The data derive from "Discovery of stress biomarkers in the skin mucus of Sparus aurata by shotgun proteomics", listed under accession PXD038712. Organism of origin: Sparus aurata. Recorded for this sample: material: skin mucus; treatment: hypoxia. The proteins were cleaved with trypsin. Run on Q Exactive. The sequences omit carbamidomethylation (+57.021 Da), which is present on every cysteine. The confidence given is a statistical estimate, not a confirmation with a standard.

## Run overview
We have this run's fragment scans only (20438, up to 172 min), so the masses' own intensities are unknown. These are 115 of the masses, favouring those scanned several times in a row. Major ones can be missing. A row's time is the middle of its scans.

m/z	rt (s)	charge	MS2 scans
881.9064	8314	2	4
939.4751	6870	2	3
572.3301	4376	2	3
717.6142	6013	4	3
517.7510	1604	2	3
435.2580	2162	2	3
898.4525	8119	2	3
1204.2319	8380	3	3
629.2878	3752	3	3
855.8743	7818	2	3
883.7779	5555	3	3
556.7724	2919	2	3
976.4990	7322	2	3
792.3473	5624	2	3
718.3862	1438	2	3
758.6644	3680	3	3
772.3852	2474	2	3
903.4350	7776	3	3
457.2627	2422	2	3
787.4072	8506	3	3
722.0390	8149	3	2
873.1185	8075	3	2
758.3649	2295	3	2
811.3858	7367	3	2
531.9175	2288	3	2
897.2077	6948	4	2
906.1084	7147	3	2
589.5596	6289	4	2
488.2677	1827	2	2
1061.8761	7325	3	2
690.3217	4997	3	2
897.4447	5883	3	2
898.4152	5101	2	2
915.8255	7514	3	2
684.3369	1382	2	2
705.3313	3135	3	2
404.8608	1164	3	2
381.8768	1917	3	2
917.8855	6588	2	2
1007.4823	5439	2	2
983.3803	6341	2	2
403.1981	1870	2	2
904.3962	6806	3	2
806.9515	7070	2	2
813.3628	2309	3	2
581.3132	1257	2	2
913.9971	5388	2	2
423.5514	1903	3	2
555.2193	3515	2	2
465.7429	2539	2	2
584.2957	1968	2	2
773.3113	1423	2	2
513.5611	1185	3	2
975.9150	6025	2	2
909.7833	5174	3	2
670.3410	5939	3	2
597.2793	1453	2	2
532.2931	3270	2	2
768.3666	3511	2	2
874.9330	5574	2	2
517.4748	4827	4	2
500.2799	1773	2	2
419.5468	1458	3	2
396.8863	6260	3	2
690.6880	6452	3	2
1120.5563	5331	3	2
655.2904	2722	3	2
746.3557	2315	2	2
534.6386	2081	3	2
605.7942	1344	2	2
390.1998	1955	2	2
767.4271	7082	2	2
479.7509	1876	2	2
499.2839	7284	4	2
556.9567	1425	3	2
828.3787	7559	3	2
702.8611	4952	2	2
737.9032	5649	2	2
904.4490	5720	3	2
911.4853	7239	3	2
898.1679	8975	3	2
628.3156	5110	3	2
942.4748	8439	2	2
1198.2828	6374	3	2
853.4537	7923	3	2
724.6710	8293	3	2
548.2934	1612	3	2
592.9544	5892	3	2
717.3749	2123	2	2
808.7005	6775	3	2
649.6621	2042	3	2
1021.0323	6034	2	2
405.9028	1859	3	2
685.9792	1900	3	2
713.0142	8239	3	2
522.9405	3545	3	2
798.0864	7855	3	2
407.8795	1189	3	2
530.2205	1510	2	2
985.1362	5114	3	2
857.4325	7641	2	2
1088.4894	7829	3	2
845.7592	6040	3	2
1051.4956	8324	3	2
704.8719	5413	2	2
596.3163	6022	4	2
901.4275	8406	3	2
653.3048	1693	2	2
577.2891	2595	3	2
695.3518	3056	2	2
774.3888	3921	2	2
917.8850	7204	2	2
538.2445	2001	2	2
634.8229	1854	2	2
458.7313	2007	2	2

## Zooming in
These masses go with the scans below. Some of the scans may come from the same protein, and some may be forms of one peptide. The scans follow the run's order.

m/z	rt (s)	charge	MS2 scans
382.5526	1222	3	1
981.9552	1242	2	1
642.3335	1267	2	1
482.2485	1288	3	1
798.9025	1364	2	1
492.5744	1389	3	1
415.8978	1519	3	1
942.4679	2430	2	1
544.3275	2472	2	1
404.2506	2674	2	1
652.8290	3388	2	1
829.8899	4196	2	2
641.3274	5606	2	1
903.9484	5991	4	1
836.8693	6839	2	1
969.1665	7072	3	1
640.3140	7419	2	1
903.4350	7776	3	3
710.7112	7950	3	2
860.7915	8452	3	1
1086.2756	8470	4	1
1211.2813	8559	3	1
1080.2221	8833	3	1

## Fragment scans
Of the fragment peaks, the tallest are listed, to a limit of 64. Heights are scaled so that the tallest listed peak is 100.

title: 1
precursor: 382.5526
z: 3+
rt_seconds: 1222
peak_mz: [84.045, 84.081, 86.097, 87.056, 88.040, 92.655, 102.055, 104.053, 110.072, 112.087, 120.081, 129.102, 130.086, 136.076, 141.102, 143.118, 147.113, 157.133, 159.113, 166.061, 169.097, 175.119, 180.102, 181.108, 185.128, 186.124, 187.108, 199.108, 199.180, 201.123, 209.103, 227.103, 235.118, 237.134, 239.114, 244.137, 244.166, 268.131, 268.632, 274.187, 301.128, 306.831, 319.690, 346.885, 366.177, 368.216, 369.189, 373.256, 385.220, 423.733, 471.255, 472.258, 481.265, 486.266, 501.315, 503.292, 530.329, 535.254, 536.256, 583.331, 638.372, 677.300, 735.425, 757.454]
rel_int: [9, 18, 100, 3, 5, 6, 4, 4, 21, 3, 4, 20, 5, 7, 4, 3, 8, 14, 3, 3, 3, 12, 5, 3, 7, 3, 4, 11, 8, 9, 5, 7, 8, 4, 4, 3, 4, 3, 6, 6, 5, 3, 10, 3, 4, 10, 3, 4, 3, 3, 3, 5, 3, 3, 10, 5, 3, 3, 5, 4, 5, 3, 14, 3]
Matched peaks: 175.119 y(1); 274.187 y(2); 373.256 y(3); 501.315 y(4); 638.372 y(5); 319.690 y(5)²⁺; 735.425 y(6); 368.216 y(6)²⁺; 481.265 y(8)²⁺; 185.128 b(2); 486.266 b(9)²⁺; 423.733 y(7)-H2O²⁺; 472.258 y(8)-H2O²⁺; 157.133 a(2); 141.102 internal AP-CO; 169.097 internal AP; 199.108 internal PE-CO; 227.103 internal PE; 235.118 internal PH; 84.045 immonium E-H2O; 86.097 immonium L/I; 102.055 immonium E; 110.072 immonium H; 112.087 immonium R-NH3
Assignment: IAPEPHQVVR
Chance of being right: 99%
Protein: Programmed cell death 2 (PDCD2, A0A671U1L4)

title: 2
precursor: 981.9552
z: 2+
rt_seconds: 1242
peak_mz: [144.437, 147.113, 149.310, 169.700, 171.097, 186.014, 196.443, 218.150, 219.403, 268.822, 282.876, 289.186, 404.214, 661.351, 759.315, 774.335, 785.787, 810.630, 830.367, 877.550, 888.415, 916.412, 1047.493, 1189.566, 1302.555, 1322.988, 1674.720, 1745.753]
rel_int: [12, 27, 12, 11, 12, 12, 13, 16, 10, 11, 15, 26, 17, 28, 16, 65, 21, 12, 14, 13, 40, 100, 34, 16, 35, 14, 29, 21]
Matched peaks: 147.113 y(1); 218.150 y(2); 289.186 y(3); 404.214 y(4); 661.351 y(7); 1047.493 y(11); 1189.566 y(13); 774.335 b(8); 916.412 b(10); 1302.555 b(14); 1674.720 b(18); 1745.753 b(19); 888.415 a(10)
Assignment: RAEAGSSDAAPSSDGSLDAAK
Chance of being right: 90%
Protein: General vesicular transport factor p115 (USO1, A0A671WMY0)

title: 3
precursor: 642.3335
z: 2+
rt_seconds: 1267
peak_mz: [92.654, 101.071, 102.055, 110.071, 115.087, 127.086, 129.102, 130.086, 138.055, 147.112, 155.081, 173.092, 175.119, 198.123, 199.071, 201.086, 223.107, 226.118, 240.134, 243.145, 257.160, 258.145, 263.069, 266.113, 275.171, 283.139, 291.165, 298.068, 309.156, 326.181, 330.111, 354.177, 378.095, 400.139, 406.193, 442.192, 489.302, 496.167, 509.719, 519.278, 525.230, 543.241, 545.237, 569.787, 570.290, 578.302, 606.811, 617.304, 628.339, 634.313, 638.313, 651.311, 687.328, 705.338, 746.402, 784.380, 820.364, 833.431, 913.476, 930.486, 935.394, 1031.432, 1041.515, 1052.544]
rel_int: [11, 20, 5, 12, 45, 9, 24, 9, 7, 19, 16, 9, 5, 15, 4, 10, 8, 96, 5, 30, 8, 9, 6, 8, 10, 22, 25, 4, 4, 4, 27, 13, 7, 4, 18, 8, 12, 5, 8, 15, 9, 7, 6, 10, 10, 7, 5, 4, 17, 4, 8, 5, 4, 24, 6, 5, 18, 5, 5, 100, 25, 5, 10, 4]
Matched peaks: 147.112 y(1); 275.171 y(2); 489.302 y(4); 746.402 y(7); 833.431 y(8); 930.486 y(9); 578.302 y(11)²⁺; 606.811 y(12)²⁺; 226.118 b(3); 354.177 b(4); 129.102 y(1)-H2O; 130.086 y(1)-NH3; 257.160 y(2)-H2O; 258.145 y(2)-NH3; 1041.515 y(10)-NH3; 569.787 y(11)-NH3²⁺; 101.071 a(2); 198.123 a(3); 326.181 a(4); 283.139 internal GPQ; 442.192 internal PSGAE; 543.241 internal PSGAET; 102.055 immonium E; 570.290 y(11)-NH3²⁺+i
Assignment: AGPQPSGAETIQK
Chance of being right: 99%
Protein: General vesicular transport factor p115 (USO1, A0A671WMY0)

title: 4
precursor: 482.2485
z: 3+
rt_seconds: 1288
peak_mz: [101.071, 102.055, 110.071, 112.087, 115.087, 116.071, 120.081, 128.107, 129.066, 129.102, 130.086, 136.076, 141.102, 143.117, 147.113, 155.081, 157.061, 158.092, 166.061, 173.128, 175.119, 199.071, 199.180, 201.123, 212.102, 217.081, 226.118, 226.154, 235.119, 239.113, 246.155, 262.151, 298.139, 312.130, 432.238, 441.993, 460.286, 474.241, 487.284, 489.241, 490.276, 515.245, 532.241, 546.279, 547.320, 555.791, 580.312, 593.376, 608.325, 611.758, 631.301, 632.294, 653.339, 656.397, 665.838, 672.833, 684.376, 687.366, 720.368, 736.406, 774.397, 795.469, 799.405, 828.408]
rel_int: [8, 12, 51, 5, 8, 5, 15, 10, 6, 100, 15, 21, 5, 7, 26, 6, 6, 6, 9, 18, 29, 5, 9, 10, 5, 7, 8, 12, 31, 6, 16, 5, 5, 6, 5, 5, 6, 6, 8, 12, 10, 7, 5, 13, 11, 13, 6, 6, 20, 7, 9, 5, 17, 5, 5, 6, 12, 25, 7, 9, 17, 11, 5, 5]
Matched peaks: 175.119 y(1); 246.155 y(2); 460.286 y(4); 547.320 y(5); 684.376 y(6); 799.405 y(7); 235.119 b(2); 158.092 y(1)-NH3; 546.279 y(10)-H2O²⁺; 110.071 immonium H; 112.087 immonium R-NH3
Assignment: PHTPNVDHSTLAR
Chance of being right: 99%
Protein: Dedicator of cytokinesis 8 (DOCK8, A0A671TUV6)

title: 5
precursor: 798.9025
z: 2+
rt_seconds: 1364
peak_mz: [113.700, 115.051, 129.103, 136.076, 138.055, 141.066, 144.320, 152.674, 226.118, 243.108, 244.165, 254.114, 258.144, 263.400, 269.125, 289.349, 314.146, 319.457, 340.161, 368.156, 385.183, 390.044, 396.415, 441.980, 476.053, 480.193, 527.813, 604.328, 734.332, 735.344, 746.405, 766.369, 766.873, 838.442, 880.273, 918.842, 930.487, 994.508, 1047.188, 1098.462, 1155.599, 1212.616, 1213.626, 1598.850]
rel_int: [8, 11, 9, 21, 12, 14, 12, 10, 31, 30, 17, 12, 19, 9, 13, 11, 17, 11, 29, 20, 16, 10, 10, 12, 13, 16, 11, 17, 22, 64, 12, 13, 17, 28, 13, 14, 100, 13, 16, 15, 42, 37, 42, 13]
Matched peaks: 746.405 y(7); 930.487 y(9); 1155.599 y(11); 1212.616 y(12); 115.051 b(2); 243.108 b(3); 314.146 b(4); 385.183 b(5); 129.103 y(1)-H2O; 258.144 y(2)-NH3; 368.156 b(5)-NH3; 226.118 internal AGP; 1213.626 y(12)+i
Assignment: GGQAAGPQPSGAETIQK
Chance of being right: 90%
Protein: General vesicular transport factor p115 (USO1, A0A671WMY0)

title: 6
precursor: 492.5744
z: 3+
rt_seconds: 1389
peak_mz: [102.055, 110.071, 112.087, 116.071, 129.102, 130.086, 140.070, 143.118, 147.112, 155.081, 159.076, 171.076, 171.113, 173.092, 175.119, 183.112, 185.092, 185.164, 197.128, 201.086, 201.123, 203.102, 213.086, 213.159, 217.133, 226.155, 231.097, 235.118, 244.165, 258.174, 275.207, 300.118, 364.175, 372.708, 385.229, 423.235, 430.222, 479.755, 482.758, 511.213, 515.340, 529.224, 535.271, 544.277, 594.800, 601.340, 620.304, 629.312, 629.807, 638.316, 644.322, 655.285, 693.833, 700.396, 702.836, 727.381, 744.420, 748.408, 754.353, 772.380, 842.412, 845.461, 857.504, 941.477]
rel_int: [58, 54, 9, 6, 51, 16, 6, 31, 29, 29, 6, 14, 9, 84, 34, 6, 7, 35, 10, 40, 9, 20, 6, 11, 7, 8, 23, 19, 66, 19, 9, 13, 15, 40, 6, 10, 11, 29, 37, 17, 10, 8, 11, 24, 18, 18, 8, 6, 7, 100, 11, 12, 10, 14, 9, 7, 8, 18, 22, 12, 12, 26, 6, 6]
Matched peaks: 175.119 y(1); 515.340 y(4); 258.174 y(4)²⁺; 372.708 y(6)²⁺; 430.222 y(7)²⁺; 479.755 y(8)²⁺; 544.277 y(9)²⁺; 594.800 y(10)²⁺; 638.316 y(11)²⁺; 702.836 y(12)²⁺; 201.086 b(2); 385.229 y(3)-NH3; 727.381 y(6)-NH3; 842.412 y(7)-NH3; 941.477 y(8)-NH3; 535.271 y(9)-H2O²⁺; 629.312 y(11)-H2O²⁺; 629.807 y(11)-NH3²⁺; 693.833 y(12)-H2O²⁺; 173.092 a(2); 102.055 immonium E; 112.087 immonium R-NH3
Assignment: AESTEVDNDLARR
Chance of being right: 99%
Protein: Annexin (LOC115592787, A0A671XRZ8)

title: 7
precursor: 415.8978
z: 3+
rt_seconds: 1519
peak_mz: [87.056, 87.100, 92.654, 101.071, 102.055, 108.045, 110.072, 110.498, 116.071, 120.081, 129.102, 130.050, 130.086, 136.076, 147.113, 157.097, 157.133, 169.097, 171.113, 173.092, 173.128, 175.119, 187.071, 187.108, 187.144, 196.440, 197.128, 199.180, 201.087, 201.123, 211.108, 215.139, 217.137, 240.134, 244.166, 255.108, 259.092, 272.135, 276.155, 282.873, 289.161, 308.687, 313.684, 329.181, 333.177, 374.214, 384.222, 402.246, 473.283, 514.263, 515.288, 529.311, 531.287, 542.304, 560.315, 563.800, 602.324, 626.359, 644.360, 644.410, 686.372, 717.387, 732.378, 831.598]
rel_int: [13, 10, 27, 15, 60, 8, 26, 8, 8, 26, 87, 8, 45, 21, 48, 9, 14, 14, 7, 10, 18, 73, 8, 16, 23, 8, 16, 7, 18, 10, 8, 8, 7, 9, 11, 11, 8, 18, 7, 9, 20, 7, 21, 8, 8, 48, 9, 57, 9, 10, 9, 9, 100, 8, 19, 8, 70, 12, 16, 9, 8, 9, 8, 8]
Matched peaks: 175.119 y(1); 289.161 y(2); 402.246 y(3); 602.324 y(5); 644.360 b(6); 272.135 y(2)-NH3; 514.263 y(4)-NH3; 157.097 b(3)-H2O²⁺; 384.222 b(4)-H2O; 329.181 internal KAE; 87.056 immonium N; 102.055 immonium E
Assignment: TTKAEIAELNR
Chance of being right: 99%
Protein: Keratin 4 (LOC115583917, A0A671XAX9) (or a close relative)

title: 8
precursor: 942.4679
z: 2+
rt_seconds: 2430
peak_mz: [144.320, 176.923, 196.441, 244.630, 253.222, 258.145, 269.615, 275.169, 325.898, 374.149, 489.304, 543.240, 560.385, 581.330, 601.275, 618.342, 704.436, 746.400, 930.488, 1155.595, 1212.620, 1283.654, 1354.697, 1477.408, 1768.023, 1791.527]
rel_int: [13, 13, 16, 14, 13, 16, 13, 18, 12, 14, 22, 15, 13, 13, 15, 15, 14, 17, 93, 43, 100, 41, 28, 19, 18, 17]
Relative to scan 5, the neutral mass is about 287.13 Da heavier. Recurring here: scan 5's y(7), y(9), y(11) and y(12). Shifted by that mass: that scan's b(4) to 601.275 (b(7) here).
Matched peaks: 275.169 y(2); 489.304 y(4); 618.342 y(5); 746.400 y(7); 930.488 y(9); 1155.595 y(11); 1212.620 y(12); 1283.654 y(13); 1354.697 y(14); 601.275 b(7); 258.145 y(2)-NH3; 374.149 internal MGGQ; 543.240 internal PSGAET
Assignment: GVMGGQAAGPQPSGAETIQK
Chance of being right: 90%
Protein: General vesicular transport factor p115 (USO1, A0A671WMY0)

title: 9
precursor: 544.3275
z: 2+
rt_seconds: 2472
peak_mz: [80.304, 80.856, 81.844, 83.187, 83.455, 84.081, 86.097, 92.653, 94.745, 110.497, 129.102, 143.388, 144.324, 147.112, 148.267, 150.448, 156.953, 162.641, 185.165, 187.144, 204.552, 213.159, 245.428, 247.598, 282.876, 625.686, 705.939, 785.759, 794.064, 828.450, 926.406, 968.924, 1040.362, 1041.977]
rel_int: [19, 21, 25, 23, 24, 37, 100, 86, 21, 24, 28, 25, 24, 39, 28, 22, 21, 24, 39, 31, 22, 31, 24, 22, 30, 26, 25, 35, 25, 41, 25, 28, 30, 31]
Matched peaks: no ion series assigned
Assignment: no confident match

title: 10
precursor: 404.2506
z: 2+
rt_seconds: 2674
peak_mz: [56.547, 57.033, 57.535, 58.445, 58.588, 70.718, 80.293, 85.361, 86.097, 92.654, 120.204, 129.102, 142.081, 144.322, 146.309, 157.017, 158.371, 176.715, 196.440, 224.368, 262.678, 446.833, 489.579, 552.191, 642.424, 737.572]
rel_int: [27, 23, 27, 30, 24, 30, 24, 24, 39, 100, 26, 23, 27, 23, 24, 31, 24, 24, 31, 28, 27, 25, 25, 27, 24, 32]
Matched peaks: no ion series assigned
Assignment: KPHAKAR
Chance of being right: 60%
Protein: E3 ubiquitin-protein ligase MSL2 (MSL2, A0A671WQ49), if the peptide is right

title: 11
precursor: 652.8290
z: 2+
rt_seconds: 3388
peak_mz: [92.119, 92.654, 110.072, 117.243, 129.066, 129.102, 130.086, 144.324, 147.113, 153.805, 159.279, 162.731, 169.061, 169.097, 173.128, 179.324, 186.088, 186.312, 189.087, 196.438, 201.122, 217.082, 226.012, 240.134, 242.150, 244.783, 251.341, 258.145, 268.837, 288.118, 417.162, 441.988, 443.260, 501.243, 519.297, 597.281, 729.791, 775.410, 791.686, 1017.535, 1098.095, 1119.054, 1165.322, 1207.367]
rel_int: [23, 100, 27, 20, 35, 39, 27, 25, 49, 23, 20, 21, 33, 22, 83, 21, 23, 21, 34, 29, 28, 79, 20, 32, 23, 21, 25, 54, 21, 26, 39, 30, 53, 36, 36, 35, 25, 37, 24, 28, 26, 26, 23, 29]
Matched peaks: 147.113 y(1); 519.297 y(4); 775.410 y(6); 1017.535 y(8); 217.082 b(2); 288.118 b(3); 417.162 b(4); 129.102 y(1)-H2O; 130.086 y(1)-NH3; 258.145 y(2)-NH3; 189.087 a(2)
Assignment: TDAEIQQMIQK
Chance of being right: 99%
Protein: E3 ubiquitin-protein ligase TRIM39-like (LOC115586077, A0A671UEK1)

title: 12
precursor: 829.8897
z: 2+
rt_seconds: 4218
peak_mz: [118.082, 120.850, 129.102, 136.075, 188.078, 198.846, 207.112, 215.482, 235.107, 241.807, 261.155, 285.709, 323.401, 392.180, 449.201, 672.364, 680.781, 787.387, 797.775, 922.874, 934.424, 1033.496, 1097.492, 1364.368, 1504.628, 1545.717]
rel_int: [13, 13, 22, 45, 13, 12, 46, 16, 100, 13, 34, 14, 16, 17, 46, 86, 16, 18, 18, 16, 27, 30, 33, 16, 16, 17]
Matched peaks: no ion series assigned
Assignment: no confident match

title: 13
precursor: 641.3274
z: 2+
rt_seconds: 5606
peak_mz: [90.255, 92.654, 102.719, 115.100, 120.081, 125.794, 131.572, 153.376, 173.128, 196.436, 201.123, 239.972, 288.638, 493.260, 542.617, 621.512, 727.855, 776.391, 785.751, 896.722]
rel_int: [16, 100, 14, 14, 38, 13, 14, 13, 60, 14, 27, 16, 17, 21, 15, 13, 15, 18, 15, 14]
Matched peaks: 493.260 y(5); 776.391 y(7); 201.123 b(2); 173.128 a(2); 120.081 immonium F
Assignment: SLFSAPWSSTAK
Chance of being right: 90%
Protein: Retinol dehydrogenase 12, like (rdh12l, A0A671WKX3)

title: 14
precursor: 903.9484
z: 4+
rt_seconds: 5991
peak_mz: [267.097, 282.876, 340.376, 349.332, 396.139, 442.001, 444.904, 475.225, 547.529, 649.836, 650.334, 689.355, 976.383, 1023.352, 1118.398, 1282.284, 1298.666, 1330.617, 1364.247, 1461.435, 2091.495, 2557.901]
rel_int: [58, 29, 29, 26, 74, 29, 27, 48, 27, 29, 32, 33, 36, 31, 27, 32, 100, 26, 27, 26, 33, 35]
Matched peaks: no ion series assigned
Assignment: none found

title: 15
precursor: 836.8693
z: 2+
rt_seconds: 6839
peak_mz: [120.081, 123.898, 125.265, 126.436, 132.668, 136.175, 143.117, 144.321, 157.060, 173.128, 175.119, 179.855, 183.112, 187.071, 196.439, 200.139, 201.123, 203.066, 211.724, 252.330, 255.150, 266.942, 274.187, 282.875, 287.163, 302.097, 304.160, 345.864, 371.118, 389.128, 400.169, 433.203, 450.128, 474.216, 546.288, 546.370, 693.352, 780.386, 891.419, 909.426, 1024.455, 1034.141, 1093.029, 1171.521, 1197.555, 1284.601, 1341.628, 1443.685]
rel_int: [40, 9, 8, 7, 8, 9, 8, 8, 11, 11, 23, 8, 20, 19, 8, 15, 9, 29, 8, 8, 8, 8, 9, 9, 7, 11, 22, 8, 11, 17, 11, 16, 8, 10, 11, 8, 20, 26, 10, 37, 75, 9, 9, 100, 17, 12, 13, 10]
Matched peaks: 175.119 y(1); 304.160 y(2); 433.203 y(3); 546.288 y(4); 693.352 y(5); 780.386 y(6); 909.426 y(7); 1024.455 y(8); 1171.521 y(9); 1284.601 y(10); 1341.628 y(11); 203.066 b(2); 389.128 b(4); 891.419 y(7)-H2O; 371.118 b(4)-H2O; 187.071 internal EG; 302.097 internal DEG; 120.081 immonium F
Assignment: SDEGLFDESFIEER
Chance of being right: 99%
Protein: Sorting nexin 12 (SNX12, A0A671VAL4)

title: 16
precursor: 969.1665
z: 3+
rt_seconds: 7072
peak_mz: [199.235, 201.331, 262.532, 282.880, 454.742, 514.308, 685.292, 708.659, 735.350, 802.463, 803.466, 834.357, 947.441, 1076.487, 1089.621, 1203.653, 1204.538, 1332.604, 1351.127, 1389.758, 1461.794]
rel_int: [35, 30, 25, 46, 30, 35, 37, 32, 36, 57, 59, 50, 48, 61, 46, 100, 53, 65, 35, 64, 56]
Matched peaks: 802.463 y(7); 1089.621 y(10); 1203.653 y(11); 1389.758 y(13); 834.357 b(8); 947.441 b(9); 1076.487 b(10); 1204.538 b(11); 1332.604 b(12)
Assignment: SSSESRAELEQQLASVNSTVAILQTEK
Chance of being right: 90%
Protein: General vesicular transport factor p115 (USO1, A0A671WMY0)

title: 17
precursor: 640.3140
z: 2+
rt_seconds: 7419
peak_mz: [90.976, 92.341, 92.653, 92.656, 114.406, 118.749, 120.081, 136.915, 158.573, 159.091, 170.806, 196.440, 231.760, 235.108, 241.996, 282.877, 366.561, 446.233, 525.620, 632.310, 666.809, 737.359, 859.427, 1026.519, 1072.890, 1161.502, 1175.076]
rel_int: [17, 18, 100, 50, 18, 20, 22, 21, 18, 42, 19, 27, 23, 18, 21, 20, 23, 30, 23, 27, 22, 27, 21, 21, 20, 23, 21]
Matched peaks: 446.233 y(4); 632.310 y(5); 859.427 y(7); 235.108 b(2); 120.081 immonium F; 159.091 immonium W
Assignment: FSWNLWPSSR
Chance of being right: 90%
Protein: Protein transport protein SEC23 (SEC23B, A0A671TXD4)

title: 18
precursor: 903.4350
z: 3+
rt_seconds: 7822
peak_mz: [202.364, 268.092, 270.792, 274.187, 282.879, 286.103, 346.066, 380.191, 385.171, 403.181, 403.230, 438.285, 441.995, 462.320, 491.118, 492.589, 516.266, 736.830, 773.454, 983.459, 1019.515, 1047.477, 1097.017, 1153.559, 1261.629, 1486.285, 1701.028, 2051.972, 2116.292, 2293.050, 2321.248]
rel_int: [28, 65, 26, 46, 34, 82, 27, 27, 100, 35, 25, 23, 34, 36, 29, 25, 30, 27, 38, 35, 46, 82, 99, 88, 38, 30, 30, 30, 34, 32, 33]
Matched peaks: 274.187 y(2); 403.230 y(3); 773.454 y(7); 1019.515 y(9); 1047.477 y(18)²⁺; 1097.017 y(19)²⁺; 1153.559 y(20)²⁺; 403.181 b(4); 516.266 b(5); 286.103 b(3)-H2O; 385.171 b(4)-H2O
Assignment: DTSVIVEMDNSRNLDMDSIVAEVR
Chance of being right: 90%
Protein: Keratin 4 (LOC115583917, A0A671XAX9) (or a close relative)

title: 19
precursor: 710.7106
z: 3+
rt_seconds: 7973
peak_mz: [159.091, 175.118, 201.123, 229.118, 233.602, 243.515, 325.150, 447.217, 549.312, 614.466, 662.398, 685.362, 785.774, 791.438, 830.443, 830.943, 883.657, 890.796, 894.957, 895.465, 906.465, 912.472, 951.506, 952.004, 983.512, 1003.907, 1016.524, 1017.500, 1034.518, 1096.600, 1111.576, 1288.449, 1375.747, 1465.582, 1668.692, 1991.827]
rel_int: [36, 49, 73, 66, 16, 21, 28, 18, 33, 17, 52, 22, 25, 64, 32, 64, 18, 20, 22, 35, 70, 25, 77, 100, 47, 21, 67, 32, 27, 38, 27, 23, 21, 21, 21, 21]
Matched peaks: 175.118 y(1); 549.312 y(4); 662.398 y(5); 791.438 y(6); 906.465 y(7); 1034.518 y(8); 830.443 y(14)²⁺; 894.957 y(15)²⁺; 951.506 y(16)²⁺; 229.118 b(2); 912.472 b(8); 983.512 b(9); 1096.600 b(10); 1016.524 y(8)-H2O; 1017.500 y(8)-NH3; 201.123 a(2); 830.943 y(14)²⁺+i; 895.465 y(15)²⁺+i; 952.004 y(16)²⁺+i
Assignment: VELEARVDALQDEINFLR
Chance of being right: 99%
Protein: Keratin 4 (LOC115583917, A0A671XAX9) (or a close relative)

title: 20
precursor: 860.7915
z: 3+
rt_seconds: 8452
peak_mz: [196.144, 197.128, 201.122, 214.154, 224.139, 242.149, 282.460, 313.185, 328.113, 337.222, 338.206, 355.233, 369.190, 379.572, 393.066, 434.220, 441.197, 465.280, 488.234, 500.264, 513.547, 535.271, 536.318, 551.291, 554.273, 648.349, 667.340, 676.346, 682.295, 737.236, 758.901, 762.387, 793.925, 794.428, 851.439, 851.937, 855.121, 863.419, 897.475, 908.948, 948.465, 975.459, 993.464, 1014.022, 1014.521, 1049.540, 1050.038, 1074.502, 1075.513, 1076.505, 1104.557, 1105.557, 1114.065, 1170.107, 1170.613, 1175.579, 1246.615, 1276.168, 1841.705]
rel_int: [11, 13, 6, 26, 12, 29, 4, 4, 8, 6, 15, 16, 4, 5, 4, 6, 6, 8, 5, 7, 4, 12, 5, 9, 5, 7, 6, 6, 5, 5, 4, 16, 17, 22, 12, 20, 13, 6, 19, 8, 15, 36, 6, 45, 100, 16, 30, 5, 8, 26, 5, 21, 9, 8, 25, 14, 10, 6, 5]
Matched peaks: 500.264 y(4); 793.925 y(13)²⁺; 851.439 y(14)²⁺; 908.948 y(15)²⁺; 1014.022 y(17)²⁺; 1049.540 y(18)²⁺; 1170.107 y(20)²⁺; 242.149 b(2); 355.233 b(3); 1014.521 y(8)-H2O; 1104.557 y(19)-H2O²⁺; 224.139 b(2)-H2O; 337.222 b(3)-H2O; 338.206 b(3)-NH3; 465.280 b(4)-H2O; 536.318 b(5)-H2O; 214.154 a(2); 855.121 prec-NH3³⁺; 313.185 internal LQA; 441.197 internal PLDD; 794.428 y(13)²⁺+i; 851.937 y(14)²⁺+i; 1050.038 y(18)²⁺+i
Assignment: QLLQAPLDDAQEILQTRFPMPR
Chance of being right: 90%
Protein: Protein transport protein SEC23 (SEC23B, A0A671TXD4)

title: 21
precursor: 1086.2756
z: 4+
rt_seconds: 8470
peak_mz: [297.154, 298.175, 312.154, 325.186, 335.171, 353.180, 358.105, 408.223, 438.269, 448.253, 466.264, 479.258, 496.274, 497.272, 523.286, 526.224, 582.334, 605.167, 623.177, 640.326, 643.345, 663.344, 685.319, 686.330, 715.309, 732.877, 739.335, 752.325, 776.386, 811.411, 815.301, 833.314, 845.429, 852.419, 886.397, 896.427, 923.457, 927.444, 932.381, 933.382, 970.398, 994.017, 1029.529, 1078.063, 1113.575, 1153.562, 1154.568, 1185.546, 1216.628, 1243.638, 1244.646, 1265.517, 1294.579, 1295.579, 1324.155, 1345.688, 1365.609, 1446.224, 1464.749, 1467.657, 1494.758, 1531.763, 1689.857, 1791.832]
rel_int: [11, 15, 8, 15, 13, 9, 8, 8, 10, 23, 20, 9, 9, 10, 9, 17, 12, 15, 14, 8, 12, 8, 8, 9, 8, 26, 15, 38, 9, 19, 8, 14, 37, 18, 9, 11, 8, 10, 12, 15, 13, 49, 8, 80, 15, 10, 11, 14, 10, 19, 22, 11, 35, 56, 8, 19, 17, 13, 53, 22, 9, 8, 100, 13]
Matched peaks: 811.411 y(6); 1153.562 y(9); 1464.749 y(12); 732.877 y(12)²⁺; 1689.857 y(14); 845.429 y(14)²⁺; 994.017 y(17)²⁺; 1029.529 y(18)²⁺; 1078.063 y(19)²⁺; 1113.575 y(20)²⁺; 623.177 b(5); 833.314 b(7); 932.381 b(8); 1265.517 b(11); 663.344 y(5)-NH3; 1446.224 y(26)-H2O²⁺; 358.105 b(3)-H2O; 605.167 b(5)-H2O; 815.301 b(7)-H2O; 297.154 internal PAQ; 298.175 internal PSL; 353.180 internal PAPS; 466.264 internal PAPSL; 496.274 internal PIVGE; 523.286 internal PSLPQ; 526.224 internal PAQND; 643.345 internal PIVGEF; 933.382 b(8)+i; 1154.568 y(9)+i
Assignment: EMDSCPIVGEFPAQNDVNLAPAPSLPQPTLVQDMTEFKR
Chance of being right: 90%
Protein: Insulin-degrading enzyme (IDE, A0A671UB15)

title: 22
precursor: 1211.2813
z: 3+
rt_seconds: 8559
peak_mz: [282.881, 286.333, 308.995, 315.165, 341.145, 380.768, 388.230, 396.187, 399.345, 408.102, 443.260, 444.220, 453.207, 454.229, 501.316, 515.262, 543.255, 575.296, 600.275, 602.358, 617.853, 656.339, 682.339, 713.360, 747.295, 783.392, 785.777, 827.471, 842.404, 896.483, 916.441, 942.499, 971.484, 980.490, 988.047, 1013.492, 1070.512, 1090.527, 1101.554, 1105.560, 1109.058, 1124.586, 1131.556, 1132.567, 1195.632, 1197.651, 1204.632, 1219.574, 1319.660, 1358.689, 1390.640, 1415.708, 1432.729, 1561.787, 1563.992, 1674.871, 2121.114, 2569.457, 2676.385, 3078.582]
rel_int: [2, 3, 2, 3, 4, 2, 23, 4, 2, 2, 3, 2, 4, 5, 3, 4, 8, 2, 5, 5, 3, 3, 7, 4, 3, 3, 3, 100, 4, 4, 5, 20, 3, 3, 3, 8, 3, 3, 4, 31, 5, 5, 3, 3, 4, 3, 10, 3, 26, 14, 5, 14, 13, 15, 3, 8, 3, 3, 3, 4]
Matched peaks: 388.230 y(4); 501.316 y(5); 602.358 y(6); 827.471 y(8); 942.499 y(9); 1105.560 y(10); 1204.632 y(11); 1319.660 y(12); 1432.729 y(13); 1561.787 y(14); 1674.871 y(15); 1109.058 y(20)²⁺; 315.165 b(3); 443.260 b(4); 783.392 b(7); 896.483 b(8); 1124.586 b(10); 1195.632 b(11); 1358.689 b(12); 1415.708 b(13); 341.145 internal PQD; 396.187 internal PPSN; 454.229 internal PQDL; 543.255 internal PPSNF; 656.339 internal PPSNFL; 682.339 internal PQDLLD
Assignment: LNSKPQDLLDAYGPPSNFLEIDVYDPQTIGVGR
Chance of being right: 99%
Protein: Sorting nexin 12 (SNX12, A0A671VAL4)

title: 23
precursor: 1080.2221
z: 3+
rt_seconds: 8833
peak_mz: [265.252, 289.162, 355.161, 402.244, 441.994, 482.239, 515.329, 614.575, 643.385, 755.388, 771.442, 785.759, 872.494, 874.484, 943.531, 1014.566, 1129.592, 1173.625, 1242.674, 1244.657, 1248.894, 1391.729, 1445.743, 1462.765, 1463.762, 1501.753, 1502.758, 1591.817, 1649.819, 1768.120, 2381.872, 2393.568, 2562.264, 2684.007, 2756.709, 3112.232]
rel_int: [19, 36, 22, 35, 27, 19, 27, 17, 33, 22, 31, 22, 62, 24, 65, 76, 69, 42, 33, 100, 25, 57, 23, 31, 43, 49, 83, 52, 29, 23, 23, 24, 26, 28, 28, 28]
Matched peaks: 289.162 y(2); 402.244 y(3); 515.329 y(4); 643.385 y(5); 771.442 y(6); 872.494 y(7); 943.531 y(8); 1014.566 y(9); 1129.592 y(10); 1242.674 y(11); 1501.753 y(14); 874.484 b(7); 1173.625 b(10); 1244.657 b(11); 1391.729 b(12); 1462.765 b(13); 1445.743 b(13)-NH3; 1463.762 b(13)+i; 1502.758 y(14)+i
Assignment: LELAQYREVAAFAQFGSDLDAATQQLLNR
Chance of being right: 99%
Protein: ATP synthase subunit alpha (ATP5F1A, A0A671TQ15)

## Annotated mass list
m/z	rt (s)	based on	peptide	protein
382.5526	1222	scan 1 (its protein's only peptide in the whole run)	IAPEPHQVVR	PDCD2 (rests on one peptide)
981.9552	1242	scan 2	RAEAGSSDAAPSSDGSLDAAK	USO1
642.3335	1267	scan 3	AGPQPSGAETIQK	USO1
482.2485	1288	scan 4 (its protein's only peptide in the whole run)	PHTPNVDHSTLAR	DOCK8 (rests on one peptide)
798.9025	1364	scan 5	GGQAAGPQPSGAETIQK	USO1
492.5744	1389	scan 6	AESTEVDNDLARR	Annexin (A0A671XRZ8)
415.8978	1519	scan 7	TTKAEIAELNR	Keratin 4 (A0A671XAX9) (or a close relative)
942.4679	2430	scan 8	GVMGGQAAGPQPSGAETIQK	USO1
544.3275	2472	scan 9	unknown	-
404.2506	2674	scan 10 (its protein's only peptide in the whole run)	KPHAKAR (uncertain)	MSL2, if the peptide is right (rests on one peptide)
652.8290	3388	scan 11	TDAEIQQMIQK	E3 ubiquitin-protein ligase TRIM39-like (A0A671UEK1)
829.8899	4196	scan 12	unknown	-
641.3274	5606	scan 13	SLFSAPWSSTAK	rdh12l
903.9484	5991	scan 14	unknown	-
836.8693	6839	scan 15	SDEGLFDESFIEER	SNX12
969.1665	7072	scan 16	SSSESRAELEQQLASVNSTVAILQTEK	USO1
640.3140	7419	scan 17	FSWNLWPSSR	SEC23B
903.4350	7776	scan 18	DTSVIVEMDNSRNLDMDSIVAEVR	Keratin 4 (A0A671XAX9) (or a close relative)
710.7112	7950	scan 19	VELEARVDALQDEINFLR	Keratin 4 (A0A671XAX9) (or a close relative)
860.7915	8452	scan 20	QLLQAPLDDAQEILQTRFPMPR	SEC23B
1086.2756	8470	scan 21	EMDSCPIVGEFPAQNDVNLAPAPSLPQPTLVQDMTEFKR	IDE
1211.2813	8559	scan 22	LNSKPQDLLDAYGPPSNFLEIDVYDPQTIGVGR	SNX12
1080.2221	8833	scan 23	LELAQYREVAAFAQFGSDLDAATQQLLNR	ATP5F1A

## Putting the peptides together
- Scans 2, 3, 5, 8 and 16: 5 peptides of General vesicular transport factor p115 (USO1, A0A671WMY0). These scans cover residues 6-25, 831-851 and 875-901 of its 967 residues.
- Scans 7, 18 and 19: 3 peptides of Keratin 4 (LOC115583917, A0A671XAX9). These scans cover residues 229-246, 262-285 and 323-333 of its 484 residues.
- Scans 15 and 22: 2 peptides of Sorting nexin 12 (SNX12, A0A671VAL4). These scans cover residues 10-42 and 104-117 of its 160 residues.
- Scans 17 and 20: 2 peptides of Protein transport protein SEC23 (SEC23B, A0A671TXD4). These scans cover residues 19-28 and 688-709 of its 770 residues.